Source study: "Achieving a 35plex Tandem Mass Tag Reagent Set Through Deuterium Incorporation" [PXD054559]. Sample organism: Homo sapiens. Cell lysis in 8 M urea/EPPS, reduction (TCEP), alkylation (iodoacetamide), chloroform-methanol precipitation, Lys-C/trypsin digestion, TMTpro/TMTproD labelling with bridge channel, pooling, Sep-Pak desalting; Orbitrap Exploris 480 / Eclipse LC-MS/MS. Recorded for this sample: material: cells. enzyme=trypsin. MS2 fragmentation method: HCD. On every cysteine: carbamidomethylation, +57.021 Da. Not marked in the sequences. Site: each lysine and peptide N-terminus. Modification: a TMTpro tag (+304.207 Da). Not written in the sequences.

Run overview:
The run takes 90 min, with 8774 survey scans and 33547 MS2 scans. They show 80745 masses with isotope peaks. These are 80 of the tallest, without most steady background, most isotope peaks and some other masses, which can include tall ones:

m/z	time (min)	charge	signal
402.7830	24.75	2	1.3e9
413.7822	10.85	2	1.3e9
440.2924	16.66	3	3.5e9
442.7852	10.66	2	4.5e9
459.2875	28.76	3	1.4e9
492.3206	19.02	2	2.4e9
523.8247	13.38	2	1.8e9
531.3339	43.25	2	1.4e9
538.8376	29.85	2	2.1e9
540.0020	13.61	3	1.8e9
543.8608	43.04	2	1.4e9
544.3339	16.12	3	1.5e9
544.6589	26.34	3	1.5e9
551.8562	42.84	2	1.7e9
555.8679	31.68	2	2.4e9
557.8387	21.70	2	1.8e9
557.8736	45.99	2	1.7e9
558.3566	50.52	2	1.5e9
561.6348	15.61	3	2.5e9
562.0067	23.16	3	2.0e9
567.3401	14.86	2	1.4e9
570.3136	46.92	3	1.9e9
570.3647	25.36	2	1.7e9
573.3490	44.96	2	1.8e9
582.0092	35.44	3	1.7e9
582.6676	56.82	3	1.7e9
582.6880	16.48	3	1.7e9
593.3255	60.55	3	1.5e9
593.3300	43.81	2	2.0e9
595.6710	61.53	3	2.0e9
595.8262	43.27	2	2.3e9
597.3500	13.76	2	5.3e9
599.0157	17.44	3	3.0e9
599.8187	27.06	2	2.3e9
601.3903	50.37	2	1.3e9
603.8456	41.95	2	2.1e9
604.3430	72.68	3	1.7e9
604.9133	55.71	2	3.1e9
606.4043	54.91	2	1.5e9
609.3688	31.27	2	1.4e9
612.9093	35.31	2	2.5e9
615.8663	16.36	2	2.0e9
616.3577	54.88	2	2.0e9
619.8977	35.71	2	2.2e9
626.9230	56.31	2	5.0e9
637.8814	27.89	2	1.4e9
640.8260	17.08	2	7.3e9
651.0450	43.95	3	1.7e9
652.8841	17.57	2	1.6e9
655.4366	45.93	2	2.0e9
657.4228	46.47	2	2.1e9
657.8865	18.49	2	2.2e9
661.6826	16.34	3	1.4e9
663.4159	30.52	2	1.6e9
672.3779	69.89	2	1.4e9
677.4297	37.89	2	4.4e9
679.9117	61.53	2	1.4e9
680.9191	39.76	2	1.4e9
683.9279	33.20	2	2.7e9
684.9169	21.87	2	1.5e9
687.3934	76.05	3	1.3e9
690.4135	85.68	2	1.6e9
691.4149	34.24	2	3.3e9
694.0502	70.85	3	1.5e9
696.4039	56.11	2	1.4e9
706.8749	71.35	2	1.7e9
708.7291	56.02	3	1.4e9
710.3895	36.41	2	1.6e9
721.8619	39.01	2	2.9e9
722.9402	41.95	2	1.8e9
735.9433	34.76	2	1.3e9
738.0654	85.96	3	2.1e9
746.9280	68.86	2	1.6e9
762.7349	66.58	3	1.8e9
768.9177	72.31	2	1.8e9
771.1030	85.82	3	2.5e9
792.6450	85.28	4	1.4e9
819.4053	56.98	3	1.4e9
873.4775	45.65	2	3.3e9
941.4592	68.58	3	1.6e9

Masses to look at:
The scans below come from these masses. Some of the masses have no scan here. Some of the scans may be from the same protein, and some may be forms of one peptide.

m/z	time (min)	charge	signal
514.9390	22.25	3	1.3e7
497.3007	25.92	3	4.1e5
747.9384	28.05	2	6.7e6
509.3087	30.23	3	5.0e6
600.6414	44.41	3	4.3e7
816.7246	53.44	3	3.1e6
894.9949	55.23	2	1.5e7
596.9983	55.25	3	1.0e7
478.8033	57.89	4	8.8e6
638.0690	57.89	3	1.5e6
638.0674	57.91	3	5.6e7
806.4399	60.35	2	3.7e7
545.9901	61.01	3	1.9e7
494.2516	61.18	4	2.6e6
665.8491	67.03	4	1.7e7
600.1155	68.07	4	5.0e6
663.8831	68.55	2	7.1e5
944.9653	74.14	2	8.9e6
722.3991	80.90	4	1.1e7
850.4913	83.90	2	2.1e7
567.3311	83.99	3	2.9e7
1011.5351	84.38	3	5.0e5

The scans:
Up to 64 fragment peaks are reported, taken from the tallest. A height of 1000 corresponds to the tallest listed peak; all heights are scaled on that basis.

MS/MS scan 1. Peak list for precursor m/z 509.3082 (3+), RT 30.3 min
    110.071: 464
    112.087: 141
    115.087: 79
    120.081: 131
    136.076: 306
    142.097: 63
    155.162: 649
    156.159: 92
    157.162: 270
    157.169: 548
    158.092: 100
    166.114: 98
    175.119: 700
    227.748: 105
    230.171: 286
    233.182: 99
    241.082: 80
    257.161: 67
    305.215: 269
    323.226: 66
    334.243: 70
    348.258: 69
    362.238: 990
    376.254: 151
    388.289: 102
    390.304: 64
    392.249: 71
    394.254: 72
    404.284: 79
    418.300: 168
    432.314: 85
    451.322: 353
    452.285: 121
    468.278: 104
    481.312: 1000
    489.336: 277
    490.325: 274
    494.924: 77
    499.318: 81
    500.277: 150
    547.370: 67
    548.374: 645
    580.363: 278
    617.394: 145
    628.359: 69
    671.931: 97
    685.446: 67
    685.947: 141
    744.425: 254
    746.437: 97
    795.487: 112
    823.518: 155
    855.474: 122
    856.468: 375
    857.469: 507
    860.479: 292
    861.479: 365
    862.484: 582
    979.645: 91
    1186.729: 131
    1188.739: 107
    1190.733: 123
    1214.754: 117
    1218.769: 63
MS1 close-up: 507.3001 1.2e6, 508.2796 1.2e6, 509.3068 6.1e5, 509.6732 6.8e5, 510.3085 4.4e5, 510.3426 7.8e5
Assignment: AIQETVEK [75%]; alternatively none of these [25%]
Protein: Conserved oligomeric Golgi complex subunit 8 (COG8, Q96MW5), if the peptide is right
Annotation: 451.322 [y1]; 580.363 [y2]; 376.254 [b1]; 489.336 [b2]; 617.394 [b3]; 746.437 [b4]; 348.258 [a1]; 305.215 [cleaved tag]

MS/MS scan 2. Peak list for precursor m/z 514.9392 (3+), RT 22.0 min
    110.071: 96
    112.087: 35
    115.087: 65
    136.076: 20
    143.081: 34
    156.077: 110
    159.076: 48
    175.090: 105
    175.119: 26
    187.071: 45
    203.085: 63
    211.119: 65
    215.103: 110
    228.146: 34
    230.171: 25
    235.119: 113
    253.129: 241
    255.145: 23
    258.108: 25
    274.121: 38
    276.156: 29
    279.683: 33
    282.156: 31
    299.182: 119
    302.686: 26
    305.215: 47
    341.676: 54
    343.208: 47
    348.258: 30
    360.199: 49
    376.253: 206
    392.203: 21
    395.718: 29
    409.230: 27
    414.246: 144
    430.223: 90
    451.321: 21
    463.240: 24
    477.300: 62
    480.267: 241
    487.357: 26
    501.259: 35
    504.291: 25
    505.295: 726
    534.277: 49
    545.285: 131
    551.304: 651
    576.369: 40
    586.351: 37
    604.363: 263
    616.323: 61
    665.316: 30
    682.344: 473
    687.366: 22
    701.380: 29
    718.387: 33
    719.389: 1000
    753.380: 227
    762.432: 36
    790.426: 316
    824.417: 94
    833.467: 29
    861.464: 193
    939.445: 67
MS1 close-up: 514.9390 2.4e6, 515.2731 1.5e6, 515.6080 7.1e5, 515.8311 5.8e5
Assignment: not identified

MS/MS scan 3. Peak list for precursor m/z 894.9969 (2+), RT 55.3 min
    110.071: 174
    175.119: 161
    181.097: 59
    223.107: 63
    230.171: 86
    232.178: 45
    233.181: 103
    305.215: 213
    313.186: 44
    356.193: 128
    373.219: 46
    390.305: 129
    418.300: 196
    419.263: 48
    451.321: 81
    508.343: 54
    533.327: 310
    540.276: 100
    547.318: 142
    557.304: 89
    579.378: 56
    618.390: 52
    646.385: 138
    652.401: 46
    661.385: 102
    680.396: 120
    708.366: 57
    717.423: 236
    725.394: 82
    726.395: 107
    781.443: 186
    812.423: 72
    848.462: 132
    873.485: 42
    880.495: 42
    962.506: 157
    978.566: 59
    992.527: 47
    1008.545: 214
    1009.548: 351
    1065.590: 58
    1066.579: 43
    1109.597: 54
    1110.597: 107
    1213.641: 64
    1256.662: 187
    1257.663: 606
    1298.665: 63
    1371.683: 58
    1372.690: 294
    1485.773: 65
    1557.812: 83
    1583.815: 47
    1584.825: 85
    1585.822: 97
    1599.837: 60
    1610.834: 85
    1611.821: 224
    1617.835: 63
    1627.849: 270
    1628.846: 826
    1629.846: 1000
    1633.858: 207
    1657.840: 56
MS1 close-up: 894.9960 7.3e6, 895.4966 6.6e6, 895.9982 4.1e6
Assignment: IDFTPVSPAPSPTR [99%]
Protein: PABIR family member 2 (PABIR2, Q7Z309)
Annotation: 175.119 [y1]; 373.219 [y3]; 557.304 [y5]; 725.394 [y7]; 812.423 [y8]; 1008.545 [y10]; 1109.597 [y11]; 1256.662 [y12]; 1371.683 [y13]; 418.300 [b1]; 533.327 [b2]; 680.396 [b3]; 781.443 [b4]; 356.193 [y3-NH3]; 540.276 [y5-NH3]; 708.366 [y7-NH3]; 390.305 [a1]; 652.401 [a3]; 305.215 [cleaved tag]

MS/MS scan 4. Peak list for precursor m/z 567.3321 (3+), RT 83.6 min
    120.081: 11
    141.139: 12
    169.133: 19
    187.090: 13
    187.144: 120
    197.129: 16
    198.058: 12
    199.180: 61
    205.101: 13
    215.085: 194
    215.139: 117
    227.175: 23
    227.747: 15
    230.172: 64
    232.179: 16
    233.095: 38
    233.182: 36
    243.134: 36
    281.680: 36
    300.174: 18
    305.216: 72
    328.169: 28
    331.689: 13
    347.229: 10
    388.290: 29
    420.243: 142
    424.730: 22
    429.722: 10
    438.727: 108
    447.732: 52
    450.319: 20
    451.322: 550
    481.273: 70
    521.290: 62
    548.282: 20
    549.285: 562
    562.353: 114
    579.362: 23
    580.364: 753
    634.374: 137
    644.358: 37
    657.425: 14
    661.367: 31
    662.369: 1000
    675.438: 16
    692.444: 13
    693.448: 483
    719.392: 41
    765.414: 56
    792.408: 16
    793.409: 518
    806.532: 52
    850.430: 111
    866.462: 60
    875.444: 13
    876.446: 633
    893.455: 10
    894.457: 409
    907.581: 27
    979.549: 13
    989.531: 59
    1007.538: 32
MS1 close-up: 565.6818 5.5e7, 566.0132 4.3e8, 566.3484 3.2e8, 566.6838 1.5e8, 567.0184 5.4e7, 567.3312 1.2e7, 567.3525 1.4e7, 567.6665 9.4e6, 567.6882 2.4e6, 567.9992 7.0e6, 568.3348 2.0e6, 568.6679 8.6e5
Assignment: DELMTILEK [99%]
Protein: Origin recognition complex subunit 3 (ORC3, Q9UBD5)
Annotation: 451.322 [y1]; 580.364 [y2]; 693.448 [y3]; 347.229 [y3 2+]; 806.532 [y4]; 907.581 [y5]; 420.243 [b1]; 549.285 [b2]; 662.369 [b3]; 793.409 [b4]; 894.457 [b5]; 1007.538 [b6]; 562.353 [y2-H2O]; 281.680 [y2-H2O 2+]; 675.438 [y3-H2O]; 644.358 [b3-H2O]; 876.446 [b5-H2O]; 989.531 [b6-H2O]; 521.290 [a2]; 634.374 [a3]; 765.414 [a4]; 866.462 [a5]; 979.549 [a6]; 187.144 [internal TI-CO]; 197.129 [internal TI-H2O]; 199.180 [internal IL-CO]; 205.101 [internal MT-CO]; 215.085 [internal MT-H2O]; 215.139 [internal TI]; 227.175 [internal IL]; 233.095 [internal MT]; 243.134 [internal EL]; 305.216 [cleaved tag]

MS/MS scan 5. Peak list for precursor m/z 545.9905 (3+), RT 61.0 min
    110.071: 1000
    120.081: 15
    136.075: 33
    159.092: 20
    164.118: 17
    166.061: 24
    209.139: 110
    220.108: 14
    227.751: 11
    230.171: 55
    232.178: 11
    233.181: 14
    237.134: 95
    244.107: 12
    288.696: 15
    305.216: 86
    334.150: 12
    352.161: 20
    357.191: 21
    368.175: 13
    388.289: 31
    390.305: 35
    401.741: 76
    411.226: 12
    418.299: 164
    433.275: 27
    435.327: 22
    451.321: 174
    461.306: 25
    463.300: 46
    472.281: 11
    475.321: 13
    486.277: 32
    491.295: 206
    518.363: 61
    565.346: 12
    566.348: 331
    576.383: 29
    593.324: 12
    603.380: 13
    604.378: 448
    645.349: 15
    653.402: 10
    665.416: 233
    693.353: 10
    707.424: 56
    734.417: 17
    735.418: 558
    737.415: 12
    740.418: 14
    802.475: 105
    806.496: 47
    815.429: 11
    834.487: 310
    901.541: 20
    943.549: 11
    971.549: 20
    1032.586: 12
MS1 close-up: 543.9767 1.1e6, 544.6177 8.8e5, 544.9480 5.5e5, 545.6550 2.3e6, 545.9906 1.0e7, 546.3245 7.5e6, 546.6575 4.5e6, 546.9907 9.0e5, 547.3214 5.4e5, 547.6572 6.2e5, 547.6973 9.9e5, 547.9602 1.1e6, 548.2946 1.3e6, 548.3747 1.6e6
Assignment: WLMVHVDK [99%]
Protein: Ubiquitin carboxyl-terminal hydrolase 47 (USP47, Q96K76)
Annotation: 451.321 [y1]; 566.348 [y2]; 665.416 [y3]; 802.475 [y4]; 401.741 [y4 2+]; 901.541 [y5]; 1032.586 [y6]; 491.295 [b1]; 604.378 [b2]; 735.418 [b3]; 834.487 [b4]; 971.549 [b5]; 486.277 [b5 2+]; 593.324 [b7 2+]; 463.300 [a1]; 576.383 [a2]; 707.424 [a3]; 806.496 [a4]; 943.549 [a5]; 209.139 [internal VH-CO]; 237.134 [internal VH]; 352.161 [internal HVD]; 368.175 [internal MVH]; 110.071 [immonium H]; 159.092 [immonium W]; 305.216 [cleaved tag]

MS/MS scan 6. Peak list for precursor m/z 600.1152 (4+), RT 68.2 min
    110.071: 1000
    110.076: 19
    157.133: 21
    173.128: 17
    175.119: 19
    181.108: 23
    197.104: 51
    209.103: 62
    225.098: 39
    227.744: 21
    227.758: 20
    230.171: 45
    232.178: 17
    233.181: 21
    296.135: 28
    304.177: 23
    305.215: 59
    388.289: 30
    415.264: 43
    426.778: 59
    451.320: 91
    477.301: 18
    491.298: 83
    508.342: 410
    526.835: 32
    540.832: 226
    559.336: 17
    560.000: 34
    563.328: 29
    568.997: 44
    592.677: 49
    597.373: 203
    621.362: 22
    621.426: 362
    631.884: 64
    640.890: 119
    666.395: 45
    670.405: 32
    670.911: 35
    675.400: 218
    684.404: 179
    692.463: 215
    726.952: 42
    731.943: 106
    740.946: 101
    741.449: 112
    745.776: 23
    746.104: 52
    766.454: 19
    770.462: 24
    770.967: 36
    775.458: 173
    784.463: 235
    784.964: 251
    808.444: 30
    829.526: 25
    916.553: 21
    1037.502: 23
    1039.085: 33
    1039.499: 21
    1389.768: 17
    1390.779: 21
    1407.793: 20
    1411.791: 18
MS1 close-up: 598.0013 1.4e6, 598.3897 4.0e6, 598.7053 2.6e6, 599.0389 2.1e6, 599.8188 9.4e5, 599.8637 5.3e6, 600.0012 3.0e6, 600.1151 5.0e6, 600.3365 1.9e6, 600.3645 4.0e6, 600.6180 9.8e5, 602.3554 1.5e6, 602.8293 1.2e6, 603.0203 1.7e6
Assignment: KDEVISSLSHAIGK via the M+1 peak [99%]
Protein: Centrosomal protein POC5 (POC5, Q8NA72)
Annotation: 451.320 [y1]; 508.342 [y2]; 621.426 [y3]; 692.463 [y4]; 829.526 [y5]; 415.264 [y5 2+]; 916.553 [y6]; 426.778 [b2 2+]; 491.298 [b3 2+]; 540.832 [b4 2+]; 597.373 [b5 2+]; 640.890 [b6 2+]; 684.404 [b7 2+]; 740.946 [b8 2+]; 784.463 [b9 2+]; 568.997 [b10 3+]; 592.677 [b11 3+]; 631.884 [b6-H2O 2+]; 675.400 [b7-H2O 2+]; 731.943 [b8-H2O 2+]; 775.458 [b9-H2O 2+]; 181.108 [internal HA-CO]; 197.104 [internal SH-CO]; 209.103 [internal HA]; 225.098 [internal SH]; 296.135 [internal SHA]; 110.071 [immonium H]; 305.215 [cleaved tag]; 741.449 [b8 2+ iso1]; 784.964 [b9 2+ iso1]

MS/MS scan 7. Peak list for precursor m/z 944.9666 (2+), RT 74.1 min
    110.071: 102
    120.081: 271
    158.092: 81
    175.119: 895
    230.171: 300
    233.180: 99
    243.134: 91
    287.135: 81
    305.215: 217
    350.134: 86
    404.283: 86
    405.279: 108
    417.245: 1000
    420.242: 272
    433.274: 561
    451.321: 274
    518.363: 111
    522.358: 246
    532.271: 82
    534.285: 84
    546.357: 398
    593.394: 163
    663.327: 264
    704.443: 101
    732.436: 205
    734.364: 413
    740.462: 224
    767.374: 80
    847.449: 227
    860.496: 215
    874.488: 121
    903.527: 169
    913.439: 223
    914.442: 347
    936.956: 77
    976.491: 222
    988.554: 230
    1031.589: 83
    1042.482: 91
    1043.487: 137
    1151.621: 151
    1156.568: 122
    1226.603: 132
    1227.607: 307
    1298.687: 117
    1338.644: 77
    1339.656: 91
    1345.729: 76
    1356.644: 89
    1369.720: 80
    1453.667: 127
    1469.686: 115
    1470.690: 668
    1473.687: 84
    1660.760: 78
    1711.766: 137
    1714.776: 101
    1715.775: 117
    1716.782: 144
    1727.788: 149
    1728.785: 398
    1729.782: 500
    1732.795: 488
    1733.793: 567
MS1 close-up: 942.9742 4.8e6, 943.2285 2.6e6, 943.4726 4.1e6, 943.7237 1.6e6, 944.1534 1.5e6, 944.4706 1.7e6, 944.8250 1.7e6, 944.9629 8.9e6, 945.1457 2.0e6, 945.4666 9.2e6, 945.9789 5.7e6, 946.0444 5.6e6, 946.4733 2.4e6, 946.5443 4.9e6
Assignment: DNEAIEFSFDLER [99%]
Protein: Serine/threonine-protein kinase WNK1 (WNK1, Q9H4A3)
Annotation: 175.119 [y1]; 417.245 [y3]; 532.271 [y4]; 913.439 [y7]; 1042.482 [y8]; 1226.603 [y10]; 1469.686 [y12]; 420.242 [b1]; 534.285 [b2]; 663.327 [b3]; 734.364 [b4]; 847.449 [b5]; 976.491 [b6]; 158.092 [y1-NH3]; 287.135 [y2-NH3]; 1339.656 [b9-H2O]; 350.134 [internal SFD]; 120.081 [immonium F]; 305.215 [cleaved tag]

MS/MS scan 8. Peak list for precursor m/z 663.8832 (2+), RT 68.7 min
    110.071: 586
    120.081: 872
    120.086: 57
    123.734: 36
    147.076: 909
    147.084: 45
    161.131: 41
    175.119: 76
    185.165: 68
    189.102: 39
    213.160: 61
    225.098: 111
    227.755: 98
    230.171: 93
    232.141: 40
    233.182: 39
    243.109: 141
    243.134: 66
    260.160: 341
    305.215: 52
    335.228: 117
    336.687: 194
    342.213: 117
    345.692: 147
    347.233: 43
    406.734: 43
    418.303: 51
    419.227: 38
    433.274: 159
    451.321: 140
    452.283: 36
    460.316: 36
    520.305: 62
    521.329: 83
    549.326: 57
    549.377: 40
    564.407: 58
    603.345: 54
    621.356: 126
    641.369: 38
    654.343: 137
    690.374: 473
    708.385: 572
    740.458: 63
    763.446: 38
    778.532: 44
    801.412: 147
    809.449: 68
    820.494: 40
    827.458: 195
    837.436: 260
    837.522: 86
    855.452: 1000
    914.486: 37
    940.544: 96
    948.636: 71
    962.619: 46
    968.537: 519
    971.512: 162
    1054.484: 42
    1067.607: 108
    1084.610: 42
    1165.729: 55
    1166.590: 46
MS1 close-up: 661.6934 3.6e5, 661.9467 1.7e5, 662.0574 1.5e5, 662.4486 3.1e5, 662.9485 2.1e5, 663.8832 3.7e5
Assignment: QSTSFLVLQ [99%]
Protein: PDZ and LIM domain protein 1 (PDLIM1, O00151)
Annotation: 147.076 [y1]; 260.160 [y2]; 433.274 [b1]; 520.305 [b2]; 621.356 [b3]; 708.385 [b4]; 855.452 [b5]; 968.537 [b6]; 1067.607 [b7]; 243.134 [y2-NH3]; 603.345 [b3-H2O]; 690.374 [b4-H2O]; 837.436 [b5-H2O]; 827.458 [a5]; 940.544 [a6]; 185.165 [internal LV-CO]; 213.160 [internal LV]; 120.081 [immonium F]; 305.215 [cleaved tag]

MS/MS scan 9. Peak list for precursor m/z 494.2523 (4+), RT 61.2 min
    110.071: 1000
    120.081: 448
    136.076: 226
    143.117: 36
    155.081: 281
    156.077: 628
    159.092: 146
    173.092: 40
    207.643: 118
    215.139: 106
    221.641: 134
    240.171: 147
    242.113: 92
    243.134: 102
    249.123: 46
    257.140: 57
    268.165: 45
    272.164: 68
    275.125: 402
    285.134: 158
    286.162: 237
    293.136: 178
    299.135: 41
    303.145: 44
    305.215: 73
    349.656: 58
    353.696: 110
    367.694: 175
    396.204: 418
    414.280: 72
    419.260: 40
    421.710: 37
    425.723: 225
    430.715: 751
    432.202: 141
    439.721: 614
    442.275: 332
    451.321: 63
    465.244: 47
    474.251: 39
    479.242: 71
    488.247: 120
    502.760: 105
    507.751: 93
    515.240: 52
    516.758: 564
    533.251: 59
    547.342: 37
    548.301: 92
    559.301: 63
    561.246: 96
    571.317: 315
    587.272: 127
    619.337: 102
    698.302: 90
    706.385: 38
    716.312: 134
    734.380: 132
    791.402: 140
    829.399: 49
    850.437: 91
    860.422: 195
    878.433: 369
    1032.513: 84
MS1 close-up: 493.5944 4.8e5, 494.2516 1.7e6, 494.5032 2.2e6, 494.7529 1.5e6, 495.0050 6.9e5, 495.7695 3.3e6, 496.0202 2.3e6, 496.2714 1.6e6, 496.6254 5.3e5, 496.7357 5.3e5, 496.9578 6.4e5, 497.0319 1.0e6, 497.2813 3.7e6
Assignment: HEYGSPGILEFFHH [99%]
Protein: Cytoplasmic FMR1-interacting protein 1 (CYFIP1, Q7L576) (or a close relative)
Annotation: 156.077 [y1]; 293.136 [y2]; 587.272 [y4]; 716.312 [y5]; 829.399 [y6]; 442.275 [b1]; 221.641 [b1 2+]; 571.317 [b2]; 286.162 [b2 2+]; 734.380 [b3]; 367.694 [b3 2+]; 791.402 [b4]; 396.204 [b4 2+]; 878.433 [b5]; 439.721 [b5 2+]; 488.247 [b6 2+]; 1032.513 [b7]; 516.758 [b7 2+]; 275.125 [y2-H2O]; 698.302 [y5-H2O]; 349.656 [y5-H2O 2+]; 860.422 [b5-H2O]; 430.715 [b5-H2O 2+]; 479.242 [b6-H2O 2+]; 507.751 [b7-H2O 2+]; 414.280 [a1]; 706.385 [a3]; 850.437 [a5]; 155.081 [internal PG]; 215.139 [internal LE-CO]; 242.113 [internal GSP]; 243.134 [internal LE]; 257.140 [internal FH-CO]; 268.165 [internal PGI]; 285.134 [internal FH]; 299.135 [internal GSPG]; 432.202 [internal FFH]; 561.246 [internal EFFH]; 110.071 [immonium H]; 120.081 [immonium F]; 136.076 [immonium Y]; 305.215 [cleaved tag]

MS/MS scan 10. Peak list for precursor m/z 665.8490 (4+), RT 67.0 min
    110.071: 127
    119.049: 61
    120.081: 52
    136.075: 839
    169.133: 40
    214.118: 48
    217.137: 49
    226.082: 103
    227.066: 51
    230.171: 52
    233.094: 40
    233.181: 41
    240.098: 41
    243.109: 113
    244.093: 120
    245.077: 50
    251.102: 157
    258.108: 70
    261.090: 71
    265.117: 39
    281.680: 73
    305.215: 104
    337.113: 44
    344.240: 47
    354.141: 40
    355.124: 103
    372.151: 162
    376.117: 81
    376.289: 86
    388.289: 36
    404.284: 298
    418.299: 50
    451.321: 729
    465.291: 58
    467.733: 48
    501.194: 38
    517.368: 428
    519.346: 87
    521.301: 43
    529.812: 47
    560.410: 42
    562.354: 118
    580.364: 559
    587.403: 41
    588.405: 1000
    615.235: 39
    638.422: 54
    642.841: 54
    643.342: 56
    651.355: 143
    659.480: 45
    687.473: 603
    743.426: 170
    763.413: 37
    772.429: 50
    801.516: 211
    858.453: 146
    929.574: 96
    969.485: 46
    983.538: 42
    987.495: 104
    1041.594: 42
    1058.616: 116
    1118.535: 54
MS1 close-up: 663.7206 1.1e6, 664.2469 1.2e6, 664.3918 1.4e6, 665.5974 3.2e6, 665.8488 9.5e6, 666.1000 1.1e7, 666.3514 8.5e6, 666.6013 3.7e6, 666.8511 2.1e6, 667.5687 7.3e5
Assignment: VLAVNQENEQLMEDYEK [99%]
Protein: Alpha-actinin-1 (ACTN1, P12814)
Annotation: 451.321 [y1]; 580.364 [y2]; 743.426 [y3]; 858.453 [y4]; 987.495 [y5]; 1118.535 [y6]; 404.284 [b1]; 517.368 [b2]; 588.405 [b3]; 687.473 [b4]; 801.516 [b5]; 929.574 [b6]; 1058.616 [b7]; 562.354 [y2-H2O]; 281.680 [y2-H2O 2+]; 969.485 [y5-H2O]; 1041.594 [b7-NH3]; 376.289 [a1]; 560.410 [a3]; 659.480 [a4]; 214.118 [internal VN]; 226.082 [internal EN-H2O]; 227.066 [internal ED-H2O]; 233.094 [internal ME-CO]; 240.098 [internal QE-H2O]; 243.109 [internal NQ]; 244.093 [internal EN]; 245.077 [internal ED]; 258.108 [internal QE]; 261.090 [internal ME]; 354.141 [internal NQE-H2O]; 372.151 [internal NQE]; 376.117 [internal MED]; 501.194 [internal QENE]; 136.075 [immonium Y]; 305.215 [cleaved tag]

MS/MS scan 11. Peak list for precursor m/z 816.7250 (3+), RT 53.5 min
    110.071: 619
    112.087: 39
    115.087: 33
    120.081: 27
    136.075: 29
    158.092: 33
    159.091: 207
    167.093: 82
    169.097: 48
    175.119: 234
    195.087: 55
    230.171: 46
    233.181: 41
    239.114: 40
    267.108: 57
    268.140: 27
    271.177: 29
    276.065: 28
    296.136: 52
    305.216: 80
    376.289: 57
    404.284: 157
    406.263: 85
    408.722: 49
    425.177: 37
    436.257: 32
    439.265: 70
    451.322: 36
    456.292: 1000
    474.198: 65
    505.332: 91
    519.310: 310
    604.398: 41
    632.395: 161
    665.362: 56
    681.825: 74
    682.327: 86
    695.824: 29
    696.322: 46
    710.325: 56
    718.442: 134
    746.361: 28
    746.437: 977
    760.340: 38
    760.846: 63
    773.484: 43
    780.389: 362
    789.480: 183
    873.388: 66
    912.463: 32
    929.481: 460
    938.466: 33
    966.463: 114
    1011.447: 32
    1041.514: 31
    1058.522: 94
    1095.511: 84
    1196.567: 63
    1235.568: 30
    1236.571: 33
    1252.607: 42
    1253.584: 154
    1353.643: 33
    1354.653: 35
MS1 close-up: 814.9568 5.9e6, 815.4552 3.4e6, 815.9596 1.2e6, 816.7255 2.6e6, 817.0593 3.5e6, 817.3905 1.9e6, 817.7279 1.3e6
Assignment: TVCDWETGHEPFNDPALR [99%]
Protein: Cytoplasmic FMR1-interacting protein 1 (CYFIP1, Q7L576)
Annotation: 175.119 [y1]; 456.292 [y4]; 929.481 [y8]; 1058.522 [y9]; 1252.607 [y11]; 1353.643 [y12]; 406.263 [b1]; 505.332 [b2]; 665.362 [b3]; 780.389 [b4]; 966.463 [b5]; 1095.511 [b6]; 1196.567 [b7]; 1253.584 [b8]; 695.824 [b9 2+]; 760.340 [b10 2+]; 158.092 [y1-NH3]; 271.177 [y2-NH3]; 439.265 [y4-NH3]; 912.463 [y8-NH3]; 1041.514 [y9-NH3]; 1235.568 [b8-H2O]; 873.388 [b12-H2O 2+]; 167.093 [internal GH-CO]; 169.097 [internal PA]; 195.087 [internal GH]; 239.114 [internal HE-CO]; 267.108 [internal HE]; 276.065 [internal CD]; 296.136 [internal TGH]; 425.177 [internal ETGH]; 474.198 [internal WETG]; 110.071 [immonium H]; 112.087 [immonium R-NH3]; 120.081 [immonium F]; 159.091 [immonium W]; 305.216 [cleaved tag]; 696.322 [b9 2+ iso1]; 760.846 [b10 2+ iso1]; 1236.571 [b8-H2O iso1]; 1354.653 [y12 iso1]

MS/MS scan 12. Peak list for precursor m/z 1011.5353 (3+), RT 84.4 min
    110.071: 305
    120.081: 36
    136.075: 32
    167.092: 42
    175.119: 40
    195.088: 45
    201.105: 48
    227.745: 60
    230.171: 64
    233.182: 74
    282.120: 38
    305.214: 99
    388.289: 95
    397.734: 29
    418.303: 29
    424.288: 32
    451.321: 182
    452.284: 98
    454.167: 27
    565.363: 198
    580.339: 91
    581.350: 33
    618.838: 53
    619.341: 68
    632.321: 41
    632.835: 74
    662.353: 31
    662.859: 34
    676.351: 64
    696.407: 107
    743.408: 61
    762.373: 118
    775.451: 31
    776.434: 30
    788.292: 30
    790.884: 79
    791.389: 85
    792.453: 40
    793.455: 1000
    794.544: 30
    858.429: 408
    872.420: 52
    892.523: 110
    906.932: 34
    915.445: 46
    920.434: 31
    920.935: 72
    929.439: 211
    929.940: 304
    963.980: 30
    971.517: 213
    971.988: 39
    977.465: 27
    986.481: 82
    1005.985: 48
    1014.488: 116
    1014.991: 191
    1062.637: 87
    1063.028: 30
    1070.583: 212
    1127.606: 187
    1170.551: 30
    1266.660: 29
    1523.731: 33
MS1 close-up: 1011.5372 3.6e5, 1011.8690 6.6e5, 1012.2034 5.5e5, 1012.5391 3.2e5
Assignment: FQYDIVGHSGDGYNIGLVPMNK [99%]
Protein: von Willebrand factor A domain-containing protein 8 (VWA8, A3KMH1)
Annotation: 451.321 [y1]; 565.363 [y2]; 696.407 [y3]; 793.455 [y4]; 892.523 [y5]; 1062.637 [y7]; 452.284 [b1]; 580.339 [b2]; 743.408 [b3]; 858.429 [b4]; 971.517 [b5]; 1070.583 [b6]; 1127.606 [b7]; 632.835 [b8 2+]; 676.351 [b9 2+]; 1523.731 [b11]; 762.373 [b11 2+]; 790.884 [b12 2+]; 872.420 [b13 2+]; 929.439 [b14 2+]; 1014.488 [b16 2+]; 776.434 [y4-NH3]; 920.434 [b14-H2O 2+]; 920.935 [b14-NH3 2+]; 977.465 [b15-NH3 2+]; 1005.985 [b16-NH3 2+]; 424.288 [a1]; 167.092 [internal GH-CO]; 195.088 [internal GH]; 282.120 [internal GHS]; 110.071 [immonium H]; 120.081 [immonium F]; 136.075 [immonium Y]; 305.214 [cleaved tag]; 791.389 [b12 2+ iso1]; 929.940 [b14 2+ iso1]; 1014.991 [b16 2+ iso1]

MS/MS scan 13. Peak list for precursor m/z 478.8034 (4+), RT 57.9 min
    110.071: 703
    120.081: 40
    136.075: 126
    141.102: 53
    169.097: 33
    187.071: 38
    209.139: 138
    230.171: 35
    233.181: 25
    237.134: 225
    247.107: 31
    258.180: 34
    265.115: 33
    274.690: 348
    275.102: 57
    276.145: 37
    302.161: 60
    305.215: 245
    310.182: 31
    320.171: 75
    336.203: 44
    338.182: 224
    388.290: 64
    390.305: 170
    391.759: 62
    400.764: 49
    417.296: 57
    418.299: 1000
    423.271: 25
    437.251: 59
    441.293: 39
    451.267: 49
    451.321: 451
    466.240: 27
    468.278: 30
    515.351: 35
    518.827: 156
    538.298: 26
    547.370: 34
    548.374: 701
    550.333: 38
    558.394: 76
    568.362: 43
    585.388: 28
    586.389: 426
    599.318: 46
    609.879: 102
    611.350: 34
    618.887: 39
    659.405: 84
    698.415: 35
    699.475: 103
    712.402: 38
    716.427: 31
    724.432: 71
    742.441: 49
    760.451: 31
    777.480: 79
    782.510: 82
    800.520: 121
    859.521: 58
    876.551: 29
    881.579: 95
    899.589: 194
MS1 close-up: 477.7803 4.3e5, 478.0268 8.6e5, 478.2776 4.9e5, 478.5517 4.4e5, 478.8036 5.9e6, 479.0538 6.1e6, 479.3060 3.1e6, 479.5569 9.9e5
Assignment: LPALTVHVTQPK [99%]
Protein: Prosaposin (PSAP, P07602)
Annotation: 451.321 [y1]; 548.374 [y2]; 274.690 [y2 2+]; 777.480 [y4]; 876.551 [y5]; 418.299 [b1]; 515.351 [b2]; 586.389 [b3]; 699.475 [b4]; 800.520 [b5]; 899.589 [b6]; 518.827 [b7 2+]; 568.362 [b8 2+]; 618.887 [b9 2+]; 659.405 [y3-NH3]; 760.451 [y4-NH3]; 859.521 [y5-NH3]; 782.510 [b5-H2O]; 881.579 [b6-H2O]; 609.879 [b9-H2O 2+]; 390.305 [a1]; 558.394 [a3]; 141.102 [internal PA-CO]; 169.097 [internal PA]; 209.139 [internal VH-CO]; 237.134 [internal VH]; 320.171 [internal TVH-H2O]; 336.203 [internal VHV]; 338.182 [internal TVH]; 437.251 [internal TVHV]; 451.267 [internal LTVH]; 466.240 [internal HVTQ]; 110.071 [immonium H]; 305.215 [cleaved tag]

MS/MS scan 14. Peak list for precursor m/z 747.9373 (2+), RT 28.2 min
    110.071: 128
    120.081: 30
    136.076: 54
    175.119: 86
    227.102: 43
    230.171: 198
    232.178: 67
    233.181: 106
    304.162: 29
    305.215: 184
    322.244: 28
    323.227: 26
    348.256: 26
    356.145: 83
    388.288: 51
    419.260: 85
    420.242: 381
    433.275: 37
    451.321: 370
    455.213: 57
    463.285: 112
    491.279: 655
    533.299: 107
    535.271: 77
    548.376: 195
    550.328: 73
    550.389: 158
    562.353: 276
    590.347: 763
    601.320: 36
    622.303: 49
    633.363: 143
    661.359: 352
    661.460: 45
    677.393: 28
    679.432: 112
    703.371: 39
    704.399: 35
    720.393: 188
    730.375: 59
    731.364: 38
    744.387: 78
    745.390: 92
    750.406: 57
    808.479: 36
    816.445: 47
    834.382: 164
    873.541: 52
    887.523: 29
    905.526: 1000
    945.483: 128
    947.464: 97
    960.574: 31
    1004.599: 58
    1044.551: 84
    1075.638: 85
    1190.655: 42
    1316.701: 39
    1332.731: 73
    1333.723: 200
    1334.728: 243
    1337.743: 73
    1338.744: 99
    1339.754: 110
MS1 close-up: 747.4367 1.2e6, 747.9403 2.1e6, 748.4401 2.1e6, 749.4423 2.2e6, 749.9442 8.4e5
Assignment: DAVPEEVK [99%]
Protein: von Willebrand factor A domain-containing protein 8 (VWA8, A3KMH1)
Annotation: 451.321 [y1]; 550.389 [y2]; 679.432 [y3]; 808.479 [y4]; 905.526 [y5]; 1004.599 [y6]; 1075.638 [y7]; 420.242 [b1]; 491.279 [b2]; 590.347 [b3]; 816.445 [b5]; 945.483 [b6]; 1044.551 [b7]; 887.523 [y5-H2O]; 463.285 [a2]; 562.353 [a3]; 227.102 [internal PE]; 356.145 [internal PEE]; 455.213 [internal VPEE]; 305.215 [cleaved tag]
Further peaks fit a co-eluting peptide: DDSPDLPK/2 at m/z 747.92, with 535.271 [b2]; 548.376 [y2]; 622.303 [b3]; 661.460 [y3]; 834.382 [b5]; 873.541 [y5]; 947.464 [b6]; 960.574 [y6]

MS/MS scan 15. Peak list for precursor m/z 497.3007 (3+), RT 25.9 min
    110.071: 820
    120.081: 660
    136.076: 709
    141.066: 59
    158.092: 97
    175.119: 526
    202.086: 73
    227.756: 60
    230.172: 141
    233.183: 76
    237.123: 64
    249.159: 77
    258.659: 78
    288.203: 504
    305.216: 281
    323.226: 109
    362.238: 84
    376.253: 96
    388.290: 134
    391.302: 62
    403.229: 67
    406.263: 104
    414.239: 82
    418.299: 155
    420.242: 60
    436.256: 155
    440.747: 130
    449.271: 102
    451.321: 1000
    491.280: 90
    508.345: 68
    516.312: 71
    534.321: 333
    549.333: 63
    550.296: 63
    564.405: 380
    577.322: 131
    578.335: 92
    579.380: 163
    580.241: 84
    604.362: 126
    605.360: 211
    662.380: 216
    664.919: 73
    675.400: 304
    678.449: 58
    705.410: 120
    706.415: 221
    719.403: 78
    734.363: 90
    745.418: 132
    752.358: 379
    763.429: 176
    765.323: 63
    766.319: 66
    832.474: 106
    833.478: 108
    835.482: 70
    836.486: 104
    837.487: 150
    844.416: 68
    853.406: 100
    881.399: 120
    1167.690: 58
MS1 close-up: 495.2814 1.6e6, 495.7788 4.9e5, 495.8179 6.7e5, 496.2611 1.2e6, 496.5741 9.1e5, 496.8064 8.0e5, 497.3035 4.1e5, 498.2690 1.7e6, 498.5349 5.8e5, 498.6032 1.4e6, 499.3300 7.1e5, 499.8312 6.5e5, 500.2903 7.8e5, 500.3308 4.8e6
Assignment: TQAGTYIK [99%]
Protein: tRNA pseudouridine synthase Pus10 (PUS10, Q3MIT2)
Annotation: 451.321 [y1]; 564.405 [y2]; 406.263 [b1]; 534.321 [b2]; 605.360 [b3]; 662.380 [b4]; 763.429 [b5]; 516.312 [b2-H2O]; 745.418 [b5-H2O]; 136.076 [immonium Y]; 305.216 [cleaved tag]

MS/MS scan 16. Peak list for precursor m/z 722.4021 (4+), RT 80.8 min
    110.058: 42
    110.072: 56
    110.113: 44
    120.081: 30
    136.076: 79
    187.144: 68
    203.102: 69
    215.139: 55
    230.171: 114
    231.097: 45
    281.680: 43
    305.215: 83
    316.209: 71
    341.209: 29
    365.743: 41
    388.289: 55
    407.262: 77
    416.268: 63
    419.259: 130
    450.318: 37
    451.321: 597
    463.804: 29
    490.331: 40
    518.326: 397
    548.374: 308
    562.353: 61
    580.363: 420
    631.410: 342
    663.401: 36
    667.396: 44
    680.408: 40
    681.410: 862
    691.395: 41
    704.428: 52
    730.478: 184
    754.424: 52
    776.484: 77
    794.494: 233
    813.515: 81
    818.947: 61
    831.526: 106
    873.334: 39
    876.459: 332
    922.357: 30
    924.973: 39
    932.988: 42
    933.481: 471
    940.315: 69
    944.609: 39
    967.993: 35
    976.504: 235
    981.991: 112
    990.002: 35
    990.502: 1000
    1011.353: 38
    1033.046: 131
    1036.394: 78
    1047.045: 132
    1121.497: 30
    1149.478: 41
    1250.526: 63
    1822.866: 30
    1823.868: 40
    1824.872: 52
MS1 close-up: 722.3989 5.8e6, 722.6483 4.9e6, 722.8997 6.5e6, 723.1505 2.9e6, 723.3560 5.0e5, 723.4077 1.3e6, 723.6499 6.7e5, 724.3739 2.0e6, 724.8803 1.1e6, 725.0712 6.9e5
Assignment: NVLVTLYERDEDNNLLTEK [99%]
Protein: SPARC (SPARC, P09486)
Annotation: 451.321 [y1]; 580.363 [y2]; 681.410 [y3]; 341.209 [y3 2+]; 794.494 [y4]; 419.259 [b1]; 518.326 [b2]; 631.410 [b3]; 730.478 [b4]; 831.526 [b5]; 944.609 [b6]; 754.424 [b10 2+]; 818.947 [b11 2+]; 876.459 [b12 2+]; 933.481 [b13 2+]; 990.502 [b14 2+]; 1047.045 [b15 2+]; 562.353 [y2-H2O]; 281.680 [y2-H2O 2+]; 663.401 [y3-H2O]; 776.484 [y4-H2O]; 813.515 [b5-H2O]; 924.973 [b13-NH3 2+]; 981.991 [b14-NH3 2+]; 490.331 [a2]; 187.144 [internal TL-CO]; 203.102 [internal TE-CO]; 215.139 [internal TL]; 231.097 [internal TE]; 136.076 [immonium Y]; 305.215 [cleaved tag]

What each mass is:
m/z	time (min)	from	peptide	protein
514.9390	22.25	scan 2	not assigned	-
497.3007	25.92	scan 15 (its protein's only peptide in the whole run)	TQAGTYIK	PUS10 (rests on one peptide)
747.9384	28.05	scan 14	DAVPEEVK	VWA8
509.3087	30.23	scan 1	AIQETVEK (uncertain)	COG8, if the peptide is right
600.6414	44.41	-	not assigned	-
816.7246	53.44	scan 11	TVCDWETGHEPFNDPALR	CYFIP1
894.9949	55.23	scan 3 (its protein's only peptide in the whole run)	IDFTPVSPAPSPTR	PABIR2 (rests on one peptide)
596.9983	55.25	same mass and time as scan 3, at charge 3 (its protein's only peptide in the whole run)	IDFTPVSPAPSPTR	PABIR2 (rests on one peptide)
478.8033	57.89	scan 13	LPALTVHVTQPK	PSAP
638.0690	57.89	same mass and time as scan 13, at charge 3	LPALTVHVTQPK	PSAP
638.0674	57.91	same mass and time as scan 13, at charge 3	LPALTVHVTQPK	PSAP
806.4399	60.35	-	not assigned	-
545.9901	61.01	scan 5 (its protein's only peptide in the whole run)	WLMVHVDK	USP47 (rests on one peptide)
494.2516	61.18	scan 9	HEYGSPGILEFFHH	CYFIP1 (or a close relative)
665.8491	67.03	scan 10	VLAVNQENEQLMEDYEK	ACTN1
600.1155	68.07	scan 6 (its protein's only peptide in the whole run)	KDEVISSLSHAIGK via the M+1 peak	POC5 (rests on one peptide)
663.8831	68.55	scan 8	QSTSFLVLQ	PDLIM1
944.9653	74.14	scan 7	DNEAIEFSFDLER	WNK1
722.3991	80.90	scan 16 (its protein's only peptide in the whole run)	NVLVTLYERDEDNNLLTEK	SPARC (rests on one peptide)
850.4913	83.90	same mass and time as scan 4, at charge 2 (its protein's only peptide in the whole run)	DELMTILEK	ORC3 (rests on one peptide)
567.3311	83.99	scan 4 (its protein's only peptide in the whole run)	DELMTILEK	ORC3 (rests on one peptide)
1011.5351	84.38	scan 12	FQYDIVGHSGDGYNIGLVPMNK	VWA8

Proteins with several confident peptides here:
- Scans 9 and 11: 2 peptides of Cytoplasmic FMR1-interacting protein 1 (CYFIP1, Q7L576). These scans cover residues 517-534 and 965-978 of its 1253 residues. 1 of the peptides could also come from a close relative.
- Scans 12 and 14: 2 peptides of von Willebrand factor A domain-containing protein 8 (VWA8, A3KMH1). These scans cover residues 1605-1612 and 1756-1777 of its 1905 residues.